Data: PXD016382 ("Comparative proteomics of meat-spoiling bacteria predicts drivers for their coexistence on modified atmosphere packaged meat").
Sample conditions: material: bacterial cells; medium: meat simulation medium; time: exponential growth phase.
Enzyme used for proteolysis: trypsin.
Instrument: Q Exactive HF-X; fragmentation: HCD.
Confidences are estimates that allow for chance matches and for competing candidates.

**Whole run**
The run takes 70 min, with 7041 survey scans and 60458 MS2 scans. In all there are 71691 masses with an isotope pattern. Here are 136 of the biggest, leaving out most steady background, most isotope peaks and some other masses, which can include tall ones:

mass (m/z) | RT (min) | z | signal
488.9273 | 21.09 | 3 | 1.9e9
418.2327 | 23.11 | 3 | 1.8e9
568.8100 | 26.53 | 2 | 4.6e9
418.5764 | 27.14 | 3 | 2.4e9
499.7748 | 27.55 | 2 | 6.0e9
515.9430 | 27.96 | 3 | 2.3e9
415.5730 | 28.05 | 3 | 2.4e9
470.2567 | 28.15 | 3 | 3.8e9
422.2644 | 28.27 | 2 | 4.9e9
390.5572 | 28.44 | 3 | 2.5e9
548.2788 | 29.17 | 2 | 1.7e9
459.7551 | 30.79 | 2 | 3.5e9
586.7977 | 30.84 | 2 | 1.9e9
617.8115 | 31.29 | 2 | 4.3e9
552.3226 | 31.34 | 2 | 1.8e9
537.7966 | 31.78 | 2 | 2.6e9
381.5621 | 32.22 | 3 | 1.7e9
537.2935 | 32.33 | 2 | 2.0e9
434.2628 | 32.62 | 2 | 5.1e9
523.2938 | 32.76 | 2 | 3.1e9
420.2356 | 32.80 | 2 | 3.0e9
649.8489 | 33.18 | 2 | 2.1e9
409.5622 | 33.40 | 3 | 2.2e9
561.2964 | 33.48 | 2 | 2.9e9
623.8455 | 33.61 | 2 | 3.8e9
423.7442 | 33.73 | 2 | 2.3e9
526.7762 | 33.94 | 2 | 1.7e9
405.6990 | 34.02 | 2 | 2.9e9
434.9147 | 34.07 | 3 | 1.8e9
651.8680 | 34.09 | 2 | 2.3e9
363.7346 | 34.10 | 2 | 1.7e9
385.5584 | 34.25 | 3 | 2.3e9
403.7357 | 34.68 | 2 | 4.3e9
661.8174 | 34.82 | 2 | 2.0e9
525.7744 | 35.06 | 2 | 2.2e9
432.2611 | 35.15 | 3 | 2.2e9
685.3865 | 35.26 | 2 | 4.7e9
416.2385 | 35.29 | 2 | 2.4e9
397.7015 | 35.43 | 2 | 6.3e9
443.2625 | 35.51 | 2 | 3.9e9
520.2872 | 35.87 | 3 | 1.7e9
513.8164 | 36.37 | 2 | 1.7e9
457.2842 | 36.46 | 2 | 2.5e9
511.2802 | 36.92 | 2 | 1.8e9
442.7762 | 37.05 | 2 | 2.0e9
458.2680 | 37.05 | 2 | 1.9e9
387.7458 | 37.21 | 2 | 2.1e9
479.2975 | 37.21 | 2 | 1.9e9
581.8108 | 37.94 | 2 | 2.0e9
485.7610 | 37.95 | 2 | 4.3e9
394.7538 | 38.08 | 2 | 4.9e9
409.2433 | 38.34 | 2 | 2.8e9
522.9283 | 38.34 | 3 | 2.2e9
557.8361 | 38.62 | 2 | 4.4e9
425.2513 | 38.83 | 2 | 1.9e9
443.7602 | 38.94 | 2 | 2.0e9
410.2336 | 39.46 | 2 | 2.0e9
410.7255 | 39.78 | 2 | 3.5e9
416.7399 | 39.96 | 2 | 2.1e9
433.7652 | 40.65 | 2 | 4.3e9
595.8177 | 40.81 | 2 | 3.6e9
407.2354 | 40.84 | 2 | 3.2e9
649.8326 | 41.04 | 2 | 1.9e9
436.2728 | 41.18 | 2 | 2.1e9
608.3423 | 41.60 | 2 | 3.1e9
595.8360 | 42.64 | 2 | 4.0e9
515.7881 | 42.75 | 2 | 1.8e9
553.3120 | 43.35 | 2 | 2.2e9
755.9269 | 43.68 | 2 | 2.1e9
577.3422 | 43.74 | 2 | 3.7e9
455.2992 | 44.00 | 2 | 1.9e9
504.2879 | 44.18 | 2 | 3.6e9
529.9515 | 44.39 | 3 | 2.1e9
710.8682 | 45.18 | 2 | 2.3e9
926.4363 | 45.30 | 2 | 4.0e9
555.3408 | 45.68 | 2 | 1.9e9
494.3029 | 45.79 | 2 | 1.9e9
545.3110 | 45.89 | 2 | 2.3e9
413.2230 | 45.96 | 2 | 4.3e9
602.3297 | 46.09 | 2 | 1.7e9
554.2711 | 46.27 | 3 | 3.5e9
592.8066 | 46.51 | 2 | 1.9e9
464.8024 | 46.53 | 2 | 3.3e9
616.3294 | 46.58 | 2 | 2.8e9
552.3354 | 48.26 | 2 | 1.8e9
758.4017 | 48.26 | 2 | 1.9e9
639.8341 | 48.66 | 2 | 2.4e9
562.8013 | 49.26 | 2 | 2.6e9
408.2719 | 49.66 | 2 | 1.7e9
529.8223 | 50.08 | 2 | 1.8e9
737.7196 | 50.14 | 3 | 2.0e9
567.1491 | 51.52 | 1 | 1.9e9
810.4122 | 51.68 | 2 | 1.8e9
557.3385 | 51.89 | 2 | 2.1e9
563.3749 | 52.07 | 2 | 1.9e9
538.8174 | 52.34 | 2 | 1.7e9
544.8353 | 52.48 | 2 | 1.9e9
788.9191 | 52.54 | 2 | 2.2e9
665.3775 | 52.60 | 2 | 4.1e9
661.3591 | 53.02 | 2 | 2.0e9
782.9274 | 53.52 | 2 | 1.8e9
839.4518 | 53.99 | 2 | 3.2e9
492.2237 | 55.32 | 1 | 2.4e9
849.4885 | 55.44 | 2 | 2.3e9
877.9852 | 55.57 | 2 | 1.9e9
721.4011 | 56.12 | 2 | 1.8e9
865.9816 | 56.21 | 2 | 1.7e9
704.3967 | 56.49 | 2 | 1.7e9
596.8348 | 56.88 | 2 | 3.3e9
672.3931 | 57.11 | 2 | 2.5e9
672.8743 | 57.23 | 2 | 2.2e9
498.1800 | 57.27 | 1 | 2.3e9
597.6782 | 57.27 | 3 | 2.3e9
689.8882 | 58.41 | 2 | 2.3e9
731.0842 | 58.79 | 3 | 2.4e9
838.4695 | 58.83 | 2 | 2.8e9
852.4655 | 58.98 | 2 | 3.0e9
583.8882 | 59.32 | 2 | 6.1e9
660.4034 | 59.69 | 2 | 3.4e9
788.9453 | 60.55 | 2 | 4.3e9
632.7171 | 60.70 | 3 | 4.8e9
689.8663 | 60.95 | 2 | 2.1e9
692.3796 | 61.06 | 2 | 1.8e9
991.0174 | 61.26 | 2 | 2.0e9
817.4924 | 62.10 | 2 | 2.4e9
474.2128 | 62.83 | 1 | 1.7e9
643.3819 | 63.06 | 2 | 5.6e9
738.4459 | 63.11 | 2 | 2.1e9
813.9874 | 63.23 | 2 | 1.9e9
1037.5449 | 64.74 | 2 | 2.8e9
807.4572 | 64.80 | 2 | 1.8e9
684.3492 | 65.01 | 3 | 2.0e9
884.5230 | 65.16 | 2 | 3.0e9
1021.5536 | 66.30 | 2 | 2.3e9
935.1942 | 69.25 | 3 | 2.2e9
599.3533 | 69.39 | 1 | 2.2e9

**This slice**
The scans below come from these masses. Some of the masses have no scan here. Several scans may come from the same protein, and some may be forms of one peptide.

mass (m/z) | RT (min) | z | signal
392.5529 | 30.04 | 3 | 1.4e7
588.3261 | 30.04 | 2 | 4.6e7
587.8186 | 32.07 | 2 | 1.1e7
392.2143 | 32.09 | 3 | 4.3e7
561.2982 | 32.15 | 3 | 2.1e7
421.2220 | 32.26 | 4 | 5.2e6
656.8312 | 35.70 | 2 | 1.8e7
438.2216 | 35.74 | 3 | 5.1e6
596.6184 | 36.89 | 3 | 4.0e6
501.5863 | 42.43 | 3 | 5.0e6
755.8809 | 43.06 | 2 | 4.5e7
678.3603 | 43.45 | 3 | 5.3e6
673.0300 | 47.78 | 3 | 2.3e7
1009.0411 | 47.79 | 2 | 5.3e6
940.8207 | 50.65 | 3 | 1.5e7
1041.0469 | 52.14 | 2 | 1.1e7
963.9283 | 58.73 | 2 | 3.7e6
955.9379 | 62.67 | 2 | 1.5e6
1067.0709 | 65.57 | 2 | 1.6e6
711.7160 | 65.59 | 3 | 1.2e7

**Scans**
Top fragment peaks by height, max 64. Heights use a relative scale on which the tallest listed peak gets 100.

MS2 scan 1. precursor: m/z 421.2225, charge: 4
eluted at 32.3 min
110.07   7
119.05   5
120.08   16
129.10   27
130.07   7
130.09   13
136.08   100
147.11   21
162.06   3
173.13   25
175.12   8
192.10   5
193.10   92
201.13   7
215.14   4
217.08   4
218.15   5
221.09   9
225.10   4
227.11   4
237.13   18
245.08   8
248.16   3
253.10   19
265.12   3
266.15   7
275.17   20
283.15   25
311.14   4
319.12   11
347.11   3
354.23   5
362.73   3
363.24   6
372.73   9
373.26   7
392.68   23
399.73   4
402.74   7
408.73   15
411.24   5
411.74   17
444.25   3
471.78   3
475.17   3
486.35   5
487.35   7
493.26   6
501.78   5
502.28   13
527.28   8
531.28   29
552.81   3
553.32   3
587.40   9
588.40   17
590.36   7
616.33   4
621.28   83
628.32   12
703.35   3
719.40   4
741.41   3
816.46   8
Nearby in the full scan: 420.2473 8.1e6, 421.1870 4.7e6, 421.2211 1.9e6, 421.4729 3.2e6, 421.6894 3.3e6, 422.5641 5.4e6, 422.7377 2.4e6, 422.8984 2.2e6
Best match: YTDKTWAPETDKVK
Probability correct: 0.90
Protein: Ribonucleoside-diphosphate reductase (CNY62_10775, A0A1D2L5W9)
Interpreted peaks: 129.10 is y1-H2O; 130.09 is y1-NH3; 136.08 is imm. Y; 147.11 is y1; 237.13 is a2; 265.12 is b2; 399.73 is y7-H2O++; 408.73 is y7++; 444.25 is y8++; 590.36 is y5; 719.40 is y6; 816.46 is y7

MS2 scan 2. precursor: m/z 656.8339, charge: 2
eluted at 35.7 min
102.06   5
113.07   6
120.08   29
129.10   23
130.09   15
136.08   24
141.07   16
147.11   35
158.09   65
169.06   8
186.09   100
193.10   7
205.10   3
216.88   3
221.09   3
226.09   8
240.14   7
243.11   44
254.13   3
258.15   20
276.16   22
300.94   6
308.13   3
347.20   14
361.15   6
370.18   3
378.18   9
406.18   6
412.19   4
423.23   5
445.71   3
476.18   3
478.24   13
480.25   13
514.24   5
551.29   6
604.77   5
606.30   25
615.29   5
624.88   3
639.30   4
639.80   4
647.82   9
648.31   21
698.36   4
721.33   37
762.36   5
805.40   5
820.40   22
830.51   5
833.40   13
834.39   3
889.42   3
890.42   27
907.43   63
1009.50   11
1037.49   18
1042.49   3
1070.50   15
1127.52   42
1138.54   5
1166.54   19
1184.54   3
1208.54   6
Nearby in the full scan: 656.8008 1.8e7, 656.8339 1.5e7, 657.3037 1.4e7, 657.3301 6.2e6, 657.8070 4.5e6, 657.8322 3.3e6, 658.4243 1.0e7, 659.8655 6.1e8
Best match: NRNETFAGFEK
Probability correct: 0.90
Protein: Ribonucleoside-diphosphate reductase (CNY62_10775, A0A1D2L5W9)
Interpreted peaks: 102.06 is imm. E; 120.08 is imm. F; 129.10 is y1-H2O; 130.09 is y1-NH3; 147.11 is y1; 254.13 is b2-NH3; 258.15 is y2-H2O; 276.16 is y2; 423.23 is y3; 445.71 is b8++; 480.25 is y4; 514.24 is b4; 551.29 is y5; 615.29 is b5; 647.82 is precursor-H2O++; 648.31 is precursor-NH3++; 698.36 is y6; 762.36 is b6; 805.40 is a7; 833.40 is b7; 890.42 is b8; 1009.50 is a9; 1037.49 is b9; 1042.49 is y9; 1138.54 is a10; 1166.54 is b10
Probable second peptide in the scan: NAGYSVDGAMAEK [z=2] - 186.09 is b2; 243.11 is b3; 347.20 is y3; 406.18 is b4; 478.24 is y4; 606.30 is y6; 721.33 is y7; 820.40 is y8; 907.43 is y9; 1070.50 is y10; 1127.52 is y11

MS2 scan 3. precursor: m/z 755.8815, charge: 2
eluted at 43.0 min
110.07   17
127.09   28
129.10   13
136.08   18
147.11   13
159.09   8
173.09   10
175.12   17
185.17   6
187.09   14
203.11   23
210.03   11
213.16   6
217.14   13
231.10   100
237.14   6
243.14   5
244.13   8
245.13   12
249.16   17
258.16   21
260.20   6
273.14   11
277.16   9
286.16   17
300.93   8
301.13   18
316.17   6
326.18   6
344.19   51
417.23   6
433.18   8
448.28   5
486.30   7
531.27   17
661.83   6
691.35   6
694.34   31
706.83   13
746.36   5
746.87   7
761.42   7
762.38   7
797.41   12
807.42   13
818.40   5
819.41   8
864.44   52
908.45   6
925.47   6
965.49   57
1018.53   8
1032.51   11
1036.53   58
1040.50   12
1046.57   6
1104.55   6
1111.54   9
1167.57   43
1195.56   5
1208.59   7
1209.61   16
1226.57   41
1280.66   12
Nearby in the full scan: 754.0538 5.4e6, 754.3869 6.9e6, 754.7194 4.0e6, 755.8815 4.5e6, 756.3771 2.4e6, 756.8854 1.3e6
Best match: TEIMATGLYNQNR
Probability correct: 0.99
Protein: Ribonucleoside-diphosphate reductase (CNY62_10775, A0A1D2L5W9)
Interpreted peaks: 136.08 is imm. Y; 173.09 is internal-AT; 175.12 is y1; 203.11 is a2; 217.14 is internal-IM-CO; 231.10 is b2; 243.14 is internal-EI; 245.13 is internal-IM; 249.16 is internal-LY-CO; 277.16 is internal-LY; 316.17 is internal-IMA; 326.18 is b3-H2O; 344.19 is b3; 417.23 is y3; 531.27 is y4; 694.34 is y5; 746.87 is precursor-H2O++; 807.42 is y6; 864.44 is y7; 965.49 is y8; 1036.53 is y9; 1167.57 is y10; 1280.66 is y11

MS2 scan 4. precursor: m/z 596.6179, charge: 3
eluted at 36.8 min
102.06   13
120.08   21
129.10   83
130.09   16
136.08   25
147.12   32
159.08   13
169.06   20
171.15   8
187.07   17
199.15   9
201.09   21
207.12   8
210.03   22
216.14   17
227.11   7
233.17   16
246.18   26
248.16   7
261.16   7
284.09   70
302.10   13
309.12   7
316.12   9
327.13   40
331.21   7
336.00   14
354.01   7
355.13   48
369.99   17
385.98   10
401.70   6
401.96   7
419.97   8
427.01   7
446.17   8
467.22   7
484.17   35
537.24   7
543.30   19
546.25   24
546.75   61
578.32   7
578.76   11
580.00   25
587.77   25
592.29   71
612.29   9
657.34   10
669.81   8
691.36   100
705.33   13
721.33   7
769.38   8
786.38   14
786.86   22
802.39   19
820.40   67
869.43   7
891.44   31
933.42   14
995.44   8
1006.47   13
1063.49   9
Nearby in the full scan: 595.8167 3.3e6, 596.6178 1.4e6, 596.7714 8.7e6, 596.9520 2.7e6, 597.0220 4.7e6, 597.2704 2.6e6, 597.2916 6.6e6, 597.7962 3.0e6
Best match: SKYADGSYFDKYTDK
Probability correct: 0.90
Protein: Ribonucleoside-diphosphate reductase (CNY62_10775, A0A1D2L5W9)
Interpreted peaks: 120.08 is imm. F; 129.10 is y1-H2O; 130.09 is y1-NH3; 136.08 is imm. Y; 147.12 is y1; 216.14 is b2; 612.29 is y10++; 669.81 is y11++; 705.33 is y12++; 769.38 is y6; 786.86 is y13++
Probable second peptide in the scan: FLM[Oxidation]ENPDVGR [z=2] - 261.16 is b2; 331.21 is y3; 543.30 is y5; 657.34 is y6; 786.38 is y7; 933.42 is y8

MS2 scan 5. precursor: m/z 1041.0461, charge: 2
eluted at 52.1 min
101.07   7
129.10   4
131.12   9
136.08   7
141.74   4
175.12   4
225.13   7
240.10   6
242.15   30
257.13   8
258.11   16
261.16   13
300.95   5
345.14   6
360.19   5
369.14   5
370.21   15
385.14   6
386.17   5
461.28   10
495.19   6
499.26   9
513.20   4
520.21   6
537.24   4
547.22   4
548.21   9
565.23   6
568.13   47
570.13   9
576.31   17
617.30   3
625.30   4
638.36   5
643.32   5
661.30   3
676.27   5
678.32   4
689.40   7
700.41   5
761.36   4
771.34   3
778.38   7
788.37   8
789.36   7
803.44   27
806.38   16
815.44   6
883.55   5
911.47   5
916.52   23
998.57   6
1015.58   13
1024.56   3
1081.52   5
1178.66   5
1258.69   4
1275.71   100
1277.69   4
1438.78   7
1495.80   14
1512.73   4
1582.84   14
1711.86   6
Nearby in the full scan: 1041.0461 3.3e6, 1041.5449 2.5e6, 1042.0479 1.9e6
Best match: LQQESGYPYVINIDTVNK
Probability correct: 0.99
Protein: Ribonucleoside-diphosphate reductase (CNY62_10775, A0A1D2L5W9)
Interpreted peaks: 101.07 is imm. Q; 129.10 is y1-H2O; 136.08 is imm. Y; 225.13 is b2-NH3; 240.10 is internal-QE-H2O; 242.15 is b2; 257.13 is internal-QQ; 258.11 is internal-QE; 261.16 is y2; 345.14 is internal-QES; 370.21 is b3; 386.17 is internal-QQE; 461.28 is y4; 499.26 is b4; 576.31 is y5; 625.30 is b6-H2O; 638.36 is y11++; 643.32 is b6; 689.40 is y6; 700.41 is internal-PYVINI; 778.38 is a7; 788.37 is b7-H2O; 789.36 is b7-NH3; 803.44 is y7; 806.38 is b7; 911.47 is y16-H2O++; 916.52 is y8; 998.57 is y9-NH3; 1015.58 is y9; 1178.66 is y10; 1258.69 is y11-NH3; 1275.71 is y11; 1438.78 is y12; 1495.80 is y13; 1582.84 is y14; 1711.86 is y15

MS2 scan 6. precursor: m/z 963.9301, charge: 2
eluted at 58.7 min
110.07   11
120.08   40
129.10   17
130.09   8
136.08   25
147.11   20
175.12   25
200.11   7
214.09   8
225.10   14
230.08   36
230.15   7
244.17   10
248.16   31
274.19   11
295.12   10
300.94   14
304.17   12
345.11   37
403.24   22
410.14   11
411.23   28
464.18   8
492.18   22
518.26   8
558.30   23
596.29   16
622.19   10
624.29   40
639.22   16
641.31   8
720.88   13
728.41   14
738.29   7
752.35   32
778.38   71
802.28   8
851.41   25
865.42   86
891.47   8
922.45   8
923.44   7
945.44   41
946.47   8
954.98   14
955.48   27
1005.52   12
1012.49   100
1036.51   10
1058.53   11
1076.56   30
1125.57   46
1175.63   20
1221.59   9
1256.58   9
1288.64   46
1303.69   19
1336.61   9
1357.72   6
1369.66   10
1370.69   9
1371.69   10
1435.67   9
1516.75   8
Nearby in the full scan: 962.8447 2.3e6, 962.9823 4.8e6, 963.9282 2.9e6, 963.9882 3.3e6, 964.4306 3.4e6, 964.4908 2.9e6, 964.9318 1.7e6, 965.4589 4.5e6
Best match: NDDFM[Oxidation]YLFSPYDVER
Probability correct: 0.99
Protein: Ribonucleoside-diphosphate reductase (CNY62_10775, A0A1D2L5W9)
Interpreted peaks: 120.08 is imm. F; 136.08 is imm. Y; 175.12 is y1; 230.08 is b2; 295.12 is internal-FM[Oxidation]; 304.17 is y2; 345.11 is b3; 403.24 is y3; 410.14 is internal-DFM[Oxidation]; 464.18 is a4; 492.18 is b4; 518.26 is y4; 622.19 is b5-NH3; 639.22 is b5; 738.29 is b6-CH4SO; 778.38 is y6; 802.28 is b6; 865.42 is y7; 1012.49 is y8; 1125.57 is y9; 1288.64 is y10; 1371.69 is y11-CH4SO; 1435.67 is y11

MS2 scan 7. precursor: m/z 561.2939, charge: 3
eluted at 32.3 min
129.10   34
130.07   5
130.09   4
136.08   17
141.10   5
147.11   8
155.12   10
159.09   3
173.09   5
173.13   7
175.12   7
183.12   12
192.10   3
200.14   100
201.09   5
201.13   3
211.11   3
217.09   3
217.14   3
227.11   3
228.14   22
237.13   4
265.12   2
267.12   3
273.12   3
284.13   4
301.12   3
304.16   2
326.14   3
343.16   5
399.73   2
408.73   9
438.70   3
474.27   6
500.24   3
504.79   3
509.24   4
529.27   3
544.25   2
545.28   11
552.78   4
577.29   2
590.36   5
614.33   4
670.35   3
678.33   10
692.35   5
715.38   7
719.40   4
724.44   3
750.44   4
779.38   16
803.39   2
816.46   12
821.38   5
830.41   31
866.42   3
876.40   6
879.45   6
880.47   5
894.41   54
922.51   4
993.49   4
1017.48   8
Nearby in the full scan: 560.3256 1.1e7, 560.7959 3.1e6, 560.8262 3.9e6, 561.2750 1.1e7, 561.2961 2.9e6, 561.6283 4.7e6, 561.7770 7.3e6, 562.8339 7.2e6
The same neutral mass as scan 1, at another charge and at about the same time. Recurring here: scan 1's b2, y1, y5, y6, y7 and y7++.
Best match: YTDKTWAPETDKVK
Probability correct: 0.90
Protein: Ribonucleoside-diphosphate reductase (CNY62_10775, A0A1D2L5W9)
Interpreted peaks: 129.10 is y1-H2O; 130.09 is y1-NH3; 136.08 is imm. Y; 147.11 is y1; 159.09 is imm. W; 237.13 is a2; 265.12 is b2; 399.73 is y7-H2O++; 408.73 is y7++; 590.36 is y5; 719.40 is y6; 816.46 is y7; 866.42 is b7

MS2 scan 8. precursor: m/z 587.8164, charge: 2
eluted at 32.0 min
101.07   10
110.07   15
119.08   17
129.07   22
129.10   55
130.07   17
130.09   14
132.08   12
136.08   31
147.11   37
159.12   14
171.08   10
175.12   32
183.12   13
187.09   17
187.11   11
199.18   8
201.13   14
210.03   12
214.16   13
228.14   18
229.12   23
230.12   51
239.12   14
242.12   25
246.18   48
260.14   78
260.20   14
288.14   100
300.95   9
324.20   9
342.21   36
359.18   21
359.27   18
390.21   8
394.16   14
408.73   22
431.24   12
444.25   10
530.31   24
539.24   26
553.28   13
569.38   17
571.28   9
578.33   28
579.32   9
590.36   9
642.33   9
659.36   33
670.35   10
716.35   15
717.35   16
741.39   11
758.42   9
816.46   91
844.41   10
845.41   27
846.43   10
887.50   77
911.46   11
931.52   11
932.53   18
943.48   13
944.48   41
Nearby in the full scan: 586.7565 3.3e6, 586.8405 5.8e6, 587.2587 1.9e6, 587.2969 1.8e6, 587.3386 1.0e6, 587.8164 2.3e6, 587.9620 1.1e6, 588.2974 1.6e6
Relative to scan 7, the neutral mass is about 507.24 Da lighter. Recurring here: scan 7's y1, y5, y7 and y7++. Shifted by that mass: that scan's b7 to 359.18 (b3 here).
Best match: TWAPETDKVK
Probability correct: 0.99
Protein: Ribonucleoside-diphosphate reductase (CNY62_10775, A0A1D2L5W9)
Interpreted peaks: 129.10 is y1-H2O; 130.09 is y1-NH3; 147.11 is y1; 246.18 is y2; 260.14 is a2; 288.14 is b2; 359.18 is b3; 408.73 is y7++; 444.25 is y8++; 571.28 is internal-PETDK; 590.36 is y5; 670.35 is internal-PETDKV; 816.46 is y7; 887.50 is y8

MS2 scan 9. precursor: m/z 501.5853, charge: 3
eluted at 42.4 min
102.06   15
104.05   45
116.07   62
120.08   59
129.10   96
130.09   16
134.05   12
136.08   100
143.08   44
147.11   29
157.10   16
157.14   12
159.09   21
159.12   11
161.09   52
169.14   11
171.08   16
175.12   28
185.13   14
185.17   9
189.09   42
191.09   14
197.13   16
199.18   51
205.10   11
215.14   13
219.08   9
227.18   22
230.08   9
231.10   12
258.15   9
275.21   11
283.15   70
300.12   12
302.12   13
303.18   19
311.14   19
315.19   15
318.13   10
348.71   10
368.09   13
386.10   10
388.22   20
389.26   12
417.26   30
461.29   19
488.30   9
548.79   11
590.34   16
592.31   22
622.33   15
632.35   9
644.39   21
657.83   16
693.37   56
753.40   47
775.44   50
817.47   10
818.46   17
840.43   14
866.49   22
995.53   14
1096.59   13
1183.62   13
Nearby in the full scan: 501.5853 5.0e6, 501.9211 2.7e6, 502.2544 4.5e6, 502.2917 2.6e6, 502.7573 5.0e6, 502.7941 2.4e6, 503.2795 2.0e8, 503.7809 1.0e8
Best match: STMSTEIYEWKK
Probability correct: 0.99
Protein: Ribonucleoside-diphosphate reductase (CNY62_10775, A0A1D2L5W9)
Interpreted peaks: 102.06 is imm. E; 104.05 is imm. M; 129.10 is y1-H2O; 130.09 is y1-NH3; 136.08 is imm. Y; 147.11 is y1; 159.09 is imm. W; 161.09 is a2; 171.08 is b2-H2O; 189.09 is b2; 275.21 is y2; 300.12 is internal-STE-H2O; 302.12 is b3-H2O; 318.13 is internal-STE; 461.29 is y3; 548.79 is y8++; 590.34 is y4; 592.31 is y9++; 657.83 is y10++; 753.40 is y5; 866.49 is y6; 995.53 is y7; 1096.59 is y8; 1183.62 is y9

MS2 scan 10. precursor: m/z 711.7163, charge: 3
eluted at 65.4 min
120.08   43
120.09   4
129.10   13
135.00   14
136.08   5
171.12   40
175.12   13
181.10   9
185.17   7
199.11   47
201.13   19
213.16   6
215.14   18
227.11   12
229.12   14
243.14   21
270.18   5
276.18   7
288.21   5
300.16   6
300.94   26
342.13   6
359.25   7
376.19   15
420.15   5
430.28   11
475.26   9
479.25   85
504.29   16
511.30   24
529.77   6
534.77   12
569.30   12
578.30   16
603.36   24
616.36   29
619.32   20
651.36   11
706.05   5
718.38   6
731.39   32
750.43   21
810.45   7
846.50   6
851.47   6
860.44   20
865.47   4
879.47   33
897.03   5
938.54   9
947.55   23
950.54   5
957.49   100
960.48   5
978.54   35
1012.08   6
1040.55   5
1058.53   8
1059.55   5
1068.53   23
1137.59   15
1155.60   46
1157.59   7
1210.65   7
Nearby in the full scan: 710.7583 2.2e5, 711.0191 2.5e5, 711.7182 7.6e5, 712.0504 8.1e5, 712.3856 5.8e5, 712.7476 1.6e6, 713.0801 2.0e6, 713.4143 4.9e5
Best match: DIFKDIFVPTPEDWAALR
Probability correct: 0.99
Protein: Ribonucleoside-diphosphate reductase (CNY62_10775, A0A1D2L5W9)
Interpreted peaks: 120.08 is imm. F; 171.12 is internal-PT-CO; 175.12 is y1; 181.10 is internal-PT-H2O; 199.11 is internal-PT; 201.13 is a2; 227.11 is internal-PE; 229.12 is b2; 276.18 is internal-FK; 288.21 is y2; 342.13 is internal-PED; 359.25 is y3; 376.19 is b3; 430.28 is y4; 475.26 is internal-DIFV; 479.25 is y8++; 504.29 is b4; 529.77 is y9++; 569.30 is y10-H2O++; 578.30 is y10++; 616.36 is y5; 619.32 is b5; 706.05 is precursor-NH3+++; 731.39 is y6; 860.44 is y7; 879.47 is b7; 957.49 is y8; 978.54 is b8; 1058.53 is y9; 1137.59 is y10-H2O; 1155.60 is y10

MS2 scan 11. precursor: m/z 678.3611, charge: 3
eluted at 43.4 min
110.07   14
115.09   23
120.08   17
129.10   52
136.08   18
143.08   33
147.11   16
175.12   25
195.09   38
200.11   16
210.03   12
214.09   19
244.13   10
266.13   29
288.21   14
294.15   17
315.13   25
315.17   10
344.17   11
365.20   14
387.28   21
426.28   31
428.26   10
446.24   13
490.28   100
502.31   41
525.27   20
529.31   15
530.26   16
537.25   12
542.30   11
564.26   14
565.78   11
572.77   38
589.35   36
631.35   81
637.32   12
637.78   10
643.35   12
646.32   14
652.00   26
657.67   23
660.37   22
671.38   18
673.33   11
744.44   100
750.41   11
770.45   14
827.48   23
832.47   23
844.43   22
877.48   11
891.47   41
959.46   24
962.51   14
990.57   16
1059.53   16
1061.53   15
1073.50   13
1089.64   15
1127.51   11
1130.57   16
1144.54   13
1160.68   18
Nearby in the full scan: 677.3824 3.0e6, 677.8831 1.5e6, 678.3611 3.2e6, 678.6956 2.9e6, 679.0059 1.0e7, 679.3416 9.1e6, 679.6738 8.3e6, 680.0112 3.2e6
Best match: AAGDPIKGYEGAASGVVPVM[Oxidation]K
Probability correct: 0.99
Protein: Ribonucleoside-diphosphate reductase (CNY62_10775, A0A1D2L5W9)
Interpreted peaks: 115.09 is a2; 129.10 is y1-H2O; 136.08 is imm. Y; 143.08 is b2; 147.11 is y1; 200.11 is b3; 244.13 is internal-SGV; 294.15 is y2; 315.13 is b4; 344.17 is internal-PVM[Oxidation]; 426.28 is y4-CH4SO; 490.28 is y4; 525.27 is b6; 530.26 is b11++; 565.78 is b12++; 589.35 is y5; 671.38 is y6-NH3; 673.33 is b15++; 832.47 is y8; 1059.53 is b11; 1130.57 is b12
Probable second peptide in the scan: KADLNTSNDNAM[Oxidation]LEDVIR [z=3] - 175.12 is y1; 288.21 is y2; 315.17 is b3; 387.28 is y3; 428.26 is b4; 502.31 is y4; 542.30 is b5; 631.35 is y5; 643.35 is b6; 744.44 is y6; 844.43 is b8; 891.47 is y7; 959.46 is b9; 962.51 is y8; 1073.50 is b10; 1144.54 is b11

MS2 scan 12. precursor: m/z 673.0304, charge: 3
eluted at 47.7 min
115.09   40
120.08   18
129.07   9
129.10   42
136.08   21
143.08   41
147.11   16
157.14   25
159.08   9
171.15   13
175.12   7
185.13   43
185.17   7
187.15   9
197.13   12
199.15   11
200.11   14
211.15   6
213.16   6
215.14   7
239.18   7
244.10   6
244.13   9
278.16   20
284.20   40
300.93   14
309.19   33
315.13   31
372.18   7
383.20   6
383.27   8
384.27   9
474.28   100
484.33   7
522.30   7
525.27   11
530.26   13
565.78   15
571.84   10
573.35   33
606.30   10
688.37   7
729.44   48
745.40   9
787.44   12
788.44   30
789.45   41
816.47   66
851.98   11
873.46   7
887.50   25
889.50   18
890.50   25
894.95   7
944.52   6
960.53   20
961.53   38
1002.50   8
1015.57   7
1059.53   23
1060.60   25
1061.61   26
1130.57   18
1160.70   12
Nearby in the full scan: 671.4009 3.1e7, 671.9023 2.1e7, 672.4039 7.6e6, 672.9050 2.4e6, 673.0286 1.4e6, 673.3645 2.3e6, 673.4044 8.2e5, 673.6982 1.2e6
Relative to scan 11, the neutral mass is about 15.99 Da lighter. Shared peaks include scan 11's b3, b4, b6, b11, b11++, b12, b12++ and y1. Moved by the same mass: scan 11's y2 to 278.16, y4 to 474.28, y5 to 573.35, y8 to 816.47.
Best match: AAGDPIKGYEGAASGVVPVMK
Probability correct: 0.99
Protein: Ribonucleoside-diphosphate reductase (CNY62_10775, A0A1D2L5W9)
Interpreted peaks: 115.09 is a2; 129.07 is internal-AG; 129.10 is y1-H2O; 136.08 is imm. Y; 143.08 is b2; 147.11 is y1; 159.08 is internal-AS; 171.15 is internal-VV-CO; 197.13 is internal-VP; 199.15 is internal-VV; 200.11 is b3; 211.15 is internal-PI; 244.10 is internal-AGD; 244.13 is internal-SGV; 278.16 is y2; 315.13 is b4; 383.20 is internal-GDPI; 474.28 is y4; 525.27 is b6; 530.26 is b11++; 565.78 is b12++; 573.35 is y5; 688.37 is internal-PIKGYE; 729.44 is y7; 816.47 is y8; 851.98 is y17++; 873.46 is b9; 1002.50 is b10; 1015.57 is y11; 1059.53 is b11; 1130.57 is b12

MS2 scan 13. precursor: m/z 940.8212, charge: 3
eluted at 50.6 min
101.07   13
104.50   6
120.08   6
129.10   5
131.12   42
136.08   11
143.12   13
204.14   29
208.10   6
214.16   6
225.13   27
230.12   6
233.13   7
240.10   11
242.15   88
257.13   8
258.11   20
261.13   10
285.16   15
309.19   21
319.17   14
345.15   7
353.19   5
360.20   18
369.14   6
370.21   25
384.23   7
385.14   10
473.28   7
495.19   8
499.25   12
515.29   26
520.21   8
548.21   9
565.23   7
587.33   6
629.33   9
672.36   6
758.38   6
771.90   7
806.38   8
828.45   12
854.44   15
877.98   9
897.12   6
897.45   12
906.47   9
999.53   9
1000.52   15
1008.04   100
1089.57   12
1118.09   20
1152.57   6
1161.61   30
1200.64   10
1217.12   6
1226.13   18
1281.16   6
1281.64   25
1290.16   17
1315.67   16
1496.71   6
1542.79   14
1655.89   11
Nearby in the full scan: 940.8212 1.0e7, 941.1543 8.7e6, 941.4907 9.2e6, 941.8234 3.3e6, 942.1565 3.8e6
Compared with scan 5, this peptide measures about 739.36 Da heavier. Recurring here: that scan's b2, b3, b4 and b7. Moved by the same mass: scan 5's y2 to 1000.52 (y9 here), y4 to 1200.64 (y11 here), y5 to 1315.67 (y12 here), y7 to 1542.79 (y14 here), y8 to 1655.89 (y15 here).
Best match: LQQESGYPYVINIDTVNKENPVDGK
Probability correct: 0.99
Protein: Ribonucleoside-diphosphate reductase (CNY62_10775, A0A1D2L5W9)
Interpreted peaks: 101.07 is imm. Q; 129.10 is y1-H2O; 136.08 is imm. Y; 204.14 is y2; 214.16 is a2; 225.13 is b2-NH3; 230.12 is internal-QE-CO; 233.13 is internal-YP-CO; 240.10 is internal-QE-H2O; 242.15 is b2; 257.13 is internal-QQ; 258.11 is internal-QE; 261.13 is internal-YP; 319.17 is y3; 345.15 is internal-QES; 353.19 is b3-NH3; 360.20 is internal-PYV; 370.21 is b3; 473.28 is internal-PYVI; 499.25 is b4; 515.29 is y5; 587.33 is internal-PYVIN; 629.33 is y6; 758.38 is y7; 771.90 is y14++; 806.38 is b7; 828.45 is y15++; 877.98 is y16++; 999.53 is y18-NH3++; 1000.52 is y9; 1008.04 is y18++; 1089.57 is y19++; 1118.09 is y20++; 1161.61 is y21++; 1200.64 is y11; 1217.12 is y22-H2O++; 1226.13 is y22++; 1281.16 is y23-H2O++; 1281.64 is y23-NH3++; 1290.16 is y23++; 1315.67 is y12; 1542.79 is y14; 1655.89 is y15

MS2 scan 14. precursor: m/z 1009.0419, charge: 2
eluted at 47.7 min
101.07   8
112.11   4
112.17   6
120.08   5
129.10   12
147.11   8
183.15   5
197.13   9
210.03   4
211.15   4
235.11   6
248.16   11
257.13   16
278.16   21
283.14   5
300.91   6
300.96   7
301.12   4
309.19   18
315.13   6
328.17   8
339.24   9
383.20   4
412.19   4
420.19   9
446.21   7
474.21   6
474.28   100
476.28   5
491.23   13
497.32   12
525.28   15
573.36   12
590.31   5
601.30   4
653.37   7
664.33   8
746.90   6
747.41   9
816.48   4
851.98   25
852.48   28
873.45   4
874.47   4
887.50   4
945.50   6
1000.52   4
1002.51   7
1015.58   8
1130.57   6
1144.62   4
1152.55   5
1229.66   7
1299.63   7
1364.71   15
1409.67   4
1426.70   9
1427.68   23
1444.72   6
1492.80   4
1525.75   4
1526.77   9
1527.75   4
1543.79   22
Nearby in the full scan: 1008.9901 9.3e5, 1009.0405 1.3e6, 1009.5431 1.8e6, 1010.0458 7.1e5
Same neutral mass as scan 12, in a different charge state and at about the same time. Shared peaks include scan 12's b12, y1, y2, y4, y5, y8, y11 and y17++.
Best match: AAGDPIKGYEGAASGVVPVMK
Probability correct: 0.99
Protein: Ribonucleoside-diphosphate reductase (CNY62_10775, A0A1D2L5W9)
Interpreted peaks: 129.10 is y1-H2O; 147.11 is y1; 183.15 is internal-PI-CO; 197.13 is internal-VP; 211.15 is internal-PI; 278.16 is y2; 315.13 is b4; 328.17 is internal-PVM; 339.24 is internal-PIK; 383.20 is internal-GDPI; 412.19 is b5; 474.28 is y4; 525.28 is b6; 573.36 is y5; 601.30 is b13++; 653.37 is b7; 664.33 is b15-H2O++; 746.90 is y15++; 747.41 is y15++ isotope; 816.48 is y8; 851.98 is y17++; 852.48 is y17++ isotope; 873.45 is b9; 887.50 is y9; 1000.52 is precursor-NH3++; 1002.51 is b10; 1015.58 is y11; 1130.57 is b12; 1144.62 is y12; 1364.71 is y14; 1426.70 is b16-H2O; 1427.68 is b16-NH3; 1444.72 is b16; 1492.80 is y15; 1526.77 is b17-NH3; 1543.79 is b17

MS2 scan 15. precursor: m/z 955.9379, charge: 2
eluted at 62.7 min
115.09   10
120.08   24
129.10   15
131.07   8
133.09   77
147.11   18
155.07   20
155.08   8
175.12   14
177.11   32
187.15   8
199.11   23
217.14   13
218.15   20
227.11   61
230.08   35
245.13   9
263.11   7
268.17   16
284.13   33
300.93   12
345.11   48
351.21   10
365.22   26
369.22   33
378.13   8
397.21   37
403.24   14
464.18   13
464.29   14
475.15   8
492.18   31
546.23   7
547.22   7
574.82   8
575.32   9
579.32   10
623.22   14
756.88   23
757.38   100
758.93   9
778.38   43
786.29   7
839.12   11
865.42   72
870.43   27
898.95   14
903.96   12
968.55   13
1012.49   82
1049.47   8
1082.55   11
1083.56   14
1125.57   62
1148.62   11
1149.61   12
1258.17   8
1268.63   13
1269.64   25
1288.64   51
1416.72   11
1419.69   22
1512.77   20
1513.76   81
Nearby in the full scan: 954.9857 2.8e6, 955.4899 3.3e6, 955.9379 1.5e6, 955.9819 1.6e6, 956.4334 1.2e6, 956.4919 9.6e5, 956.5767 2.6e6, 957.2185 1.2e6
Compared with scan 6, this peptide measures about 15.98 Da lighter. Shared peaks include that scan's b4, y1, y3, y6, y7, y8, y9 and y10. Moved by the same mass: that scan's b5 to 623.22, b6 to 786.29, y11 to 1419.69.
Best match: NDDFMYLFSPYDVER
Probability correct: 0.90
Protein: Ribonucleoside-diphosphate reductase (CNY62_10775, A0A1D2L5W9)
Interpreted peaks: 120.08 is imm. F; 175.12 is y1; 230.08 is b2; 345.11 is b3; 378.13 is internal-DDF; 403.24 is y3; 464.18 is a4; 475.15 is b4-NH3; 492.18 is b4; 623.22 is b5; 778.38 is y6; 786.29 is b6; 865.42 is y7; 1012.49 is y8; 1125.57 is y9; 1288.64 is y10; 1419.69 is y11
Probable second peptide in the scan: LGPEPFGEDFQLDVFAK [z=2] - 147.11 is y1; 218.15 is y2; 268.17 is b3; 365.22 is y3; 397.21 is b4; 464.29 is y4; 579.32 is y5; 1268.63 is y11; 1512.77 is y13

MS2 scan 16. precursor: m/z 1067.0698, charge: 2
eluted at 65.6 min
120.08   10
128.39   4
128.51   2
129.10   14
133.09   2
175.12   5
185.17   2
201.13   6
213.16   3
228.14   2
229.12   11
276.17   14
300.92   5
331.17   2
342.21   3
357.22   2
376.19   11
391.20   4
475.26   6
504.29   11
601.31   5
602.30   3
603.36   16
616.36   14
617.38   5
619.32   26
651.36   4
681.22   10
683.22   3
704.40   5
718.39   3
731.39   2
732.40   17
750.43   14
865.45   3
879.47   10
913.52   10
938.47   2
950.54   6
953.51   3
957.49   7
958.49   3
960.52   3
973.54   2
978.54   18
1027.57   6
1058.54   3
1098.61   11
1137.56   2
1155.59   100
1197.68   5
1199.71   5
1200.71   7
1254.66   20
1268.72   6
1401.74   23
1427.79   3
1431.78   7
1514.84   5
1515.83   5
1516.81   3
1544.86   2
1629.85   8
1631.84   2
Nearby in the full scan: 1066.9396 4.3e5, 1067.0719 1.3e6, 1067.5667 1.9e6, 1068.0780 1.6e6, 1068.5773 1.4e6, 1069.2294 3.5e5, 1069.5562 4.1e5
Same neutral mass as scan 10, in a different charge state and at about the same time. Recurring here: that scan's b7, b8, y1, y5, y6, y8, y9 and y10.
Best match: DIFKDIFVPTPEDWAALR
Probability correct: 0.99
Protein: Ribonucleoside-diphosphate reductase (CNY62_10775, A0A1D2L5W9)
Interpreted peaks: 120.08 is imm. F; 175.12 is y1; 201.13 is a2; 229.12 is b2; 276.17 is internal-FK; 357.22 is internal-KDI; 376.19 is b3; 391.20 is internal-FKD; 475.26 is internal-DIFV; 504.29 is b4; 601.31 is b5-H2O; 616.36 is y5; 619.32 is b5; 731.39 is y6; 732.40 is b6; 879.47 is b7; 957.49 is y8; 978.54 is b8; 1058.54 is y9; 1155.59 is y10; 1254.66 is y11; 1401.74 is y12; 1629.85 is y14

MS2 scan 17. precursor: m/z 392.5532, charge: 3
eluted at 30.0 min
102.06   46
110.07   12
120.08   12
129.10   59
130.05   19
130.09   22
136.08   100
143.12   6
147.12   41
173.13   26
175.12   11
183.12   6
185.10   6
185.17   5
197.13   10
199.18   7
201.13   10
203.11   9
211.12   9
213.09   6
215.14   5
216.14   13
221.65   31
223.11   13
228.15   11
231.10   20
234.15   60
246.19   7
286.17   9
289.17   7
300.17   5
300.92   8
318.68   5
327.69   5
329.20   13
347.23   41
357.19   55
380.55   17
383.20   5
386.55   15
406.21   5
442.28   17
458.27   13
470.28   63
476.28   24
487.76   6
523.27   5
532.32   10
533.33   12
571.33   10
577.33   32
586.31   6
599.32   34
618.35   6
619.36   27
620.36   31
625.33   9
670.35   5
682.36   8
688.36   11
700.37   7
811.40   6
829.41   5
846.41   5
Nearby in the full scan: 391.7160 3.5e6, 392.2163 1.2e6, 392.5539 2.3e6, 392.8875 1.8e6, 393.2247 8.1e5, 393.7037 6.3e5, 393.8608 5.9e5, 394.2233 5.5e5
Best match: ARELETEISK
Probability correct: 0.99
Protein: Ribonucleoside-diphosphate reductase (CNY62_10775, A0A1D2L5W9)
Interpreted peaks: 102.06 is imm. E; 129.10 is y1-H2O; 130.09 is y1-NH3; 147.12 is y1; 173.13 is internal-IS-CO; 183.12 is internal-IS-H2O; 201.13 is internal-IS; 203.11 is internal-ET-CO; 211.12 is b2-NH3; 213.09 is internal-ET-H2O; 216.14 is y2-H2O; 228.15 is b2; 231.10 is internal-ET; 234.15 is y2; 289.17 is y5++; 300.17 is b5++; 329.20 is a3; 347.23 is y3; 357.19 is b3; 386.55 is precursor-H2O+++; 406.21 is b7-H2O++; 442.28 is a4; 458.27 is y4-H2O; 470.28 is b4; 476.28 is y4; 571.33 is a5; 577.33 is y5; 599.32 is b5; 682.36 is b6-H2O; 688.36 is y6-H2O; 700.37 is b6; 811.40 is b7-H2O

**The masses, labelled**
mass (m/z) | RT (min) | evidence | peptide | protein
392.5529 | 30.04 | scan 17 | ARELETEISK | Ribonucleoside-diphosphate reductase (A0A1D2L5W9)
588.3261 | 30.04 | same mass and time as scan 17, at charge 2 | ARELETEISK | Ribonucleoside-diphosphate reductase (A0A1D2L5W9)
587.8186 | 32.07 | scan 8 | TWAPETDKVK | Ribonucleoside-diphosphate reductase (A0A1D2L5W9)
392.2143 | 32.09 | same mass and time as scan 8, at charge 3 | TWAPETDKVK | Ribonucleoside-diphosphate reductase (A0A1D2L5W9)
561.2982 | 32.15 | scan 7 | YTDKTWAPETDKVK | Ribonucleoside-diphosphate reductase (A0A1D2L5W9)
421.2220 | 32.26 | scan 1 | YTDKTWAPETDKVK | Ribonucleoside-diphosphate reductase (A0A1D2L5W9)
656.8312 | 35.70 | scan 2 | NRNETFAGFEK | Ribonucleoside-diphosphate reductase (A0A1D2L5W9)
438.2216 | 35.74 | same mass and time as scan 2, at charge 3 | NRNETFAGFEK | Ribonucleoside-diphosphate reductase (A0A1D2L5W9)
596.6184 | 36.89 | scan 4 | SKYADGSYFDKYTDK | Ribonucleoside-diphosphate reductase (A0A1D2L5W9)
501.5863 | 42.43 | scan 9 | STMSTEIYEWKK | Ribonucleoside-diphosphate reductase (A0A1D2L5W9)
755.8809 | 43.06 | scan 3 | TEIMATGLYNQNR | Ribonucleoside-diphosphate reductase (A0A1D2L5W9)
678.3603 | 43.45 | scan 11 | AAGDPIKGYEGAASGVVPVM[Oxidation]K | Ribonucleoside-diphosphate reductase (A0A1D2L5W9)
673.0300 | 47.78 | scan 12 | AAGDPIKGYEGAASGVVPVMK | Ribonucleoside-diphosphate reductase (A0A1D2L5W9)
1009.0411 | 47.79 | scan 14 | AAGDPIKGYEGAASGVVPVMK | Ribonucleoside-diphosphate reductase (A0A1D2L5W9)
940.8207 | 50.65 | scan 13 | LQQESGYPYVINIDTVNKENPVDGK | Ribonucleoside-diphosphate reductase (A0A1D2L5W9)
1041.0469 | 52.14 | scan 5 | LQQESGYPYVINIDTVNK | Ribonucleoside-diphosphate reductase (A0A1D2L5W9)
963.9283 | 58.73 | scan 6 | NDDFM[Oxidation]YLFSPYDVER | Ribonucleoside-diphosphate reductase (A0A1D2L5W9)
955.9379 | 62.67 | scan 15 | NDDFMYLFSPYDVER | Ribonucleoside-diphosphate reductase (A0A1D2L5W9)
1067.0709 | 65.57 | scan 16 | DIFKDIFVPTPEDWAALR | Ribonucleoside-diphosphate reductase (A0A1D2L5W9)
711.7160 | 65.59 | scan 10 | DIFKDIFVPTPEDWAALR | Ribonucleoside-diphosphate reductase (A0A1D2L5W9)

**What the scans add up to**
- Scans 1, 2, 3, 4, 5, 6, 7, 8, 9, 10, 11, 12, 13, 14, 15, 16 and 17: 12 peptides of Ribonucleoside-diphosphate reductase (CNY62_10775, A0A1D2L5W9). These scans cover residues 217-237, 303-317, 348-382, 516-582 and 668-679 of its 726 residues.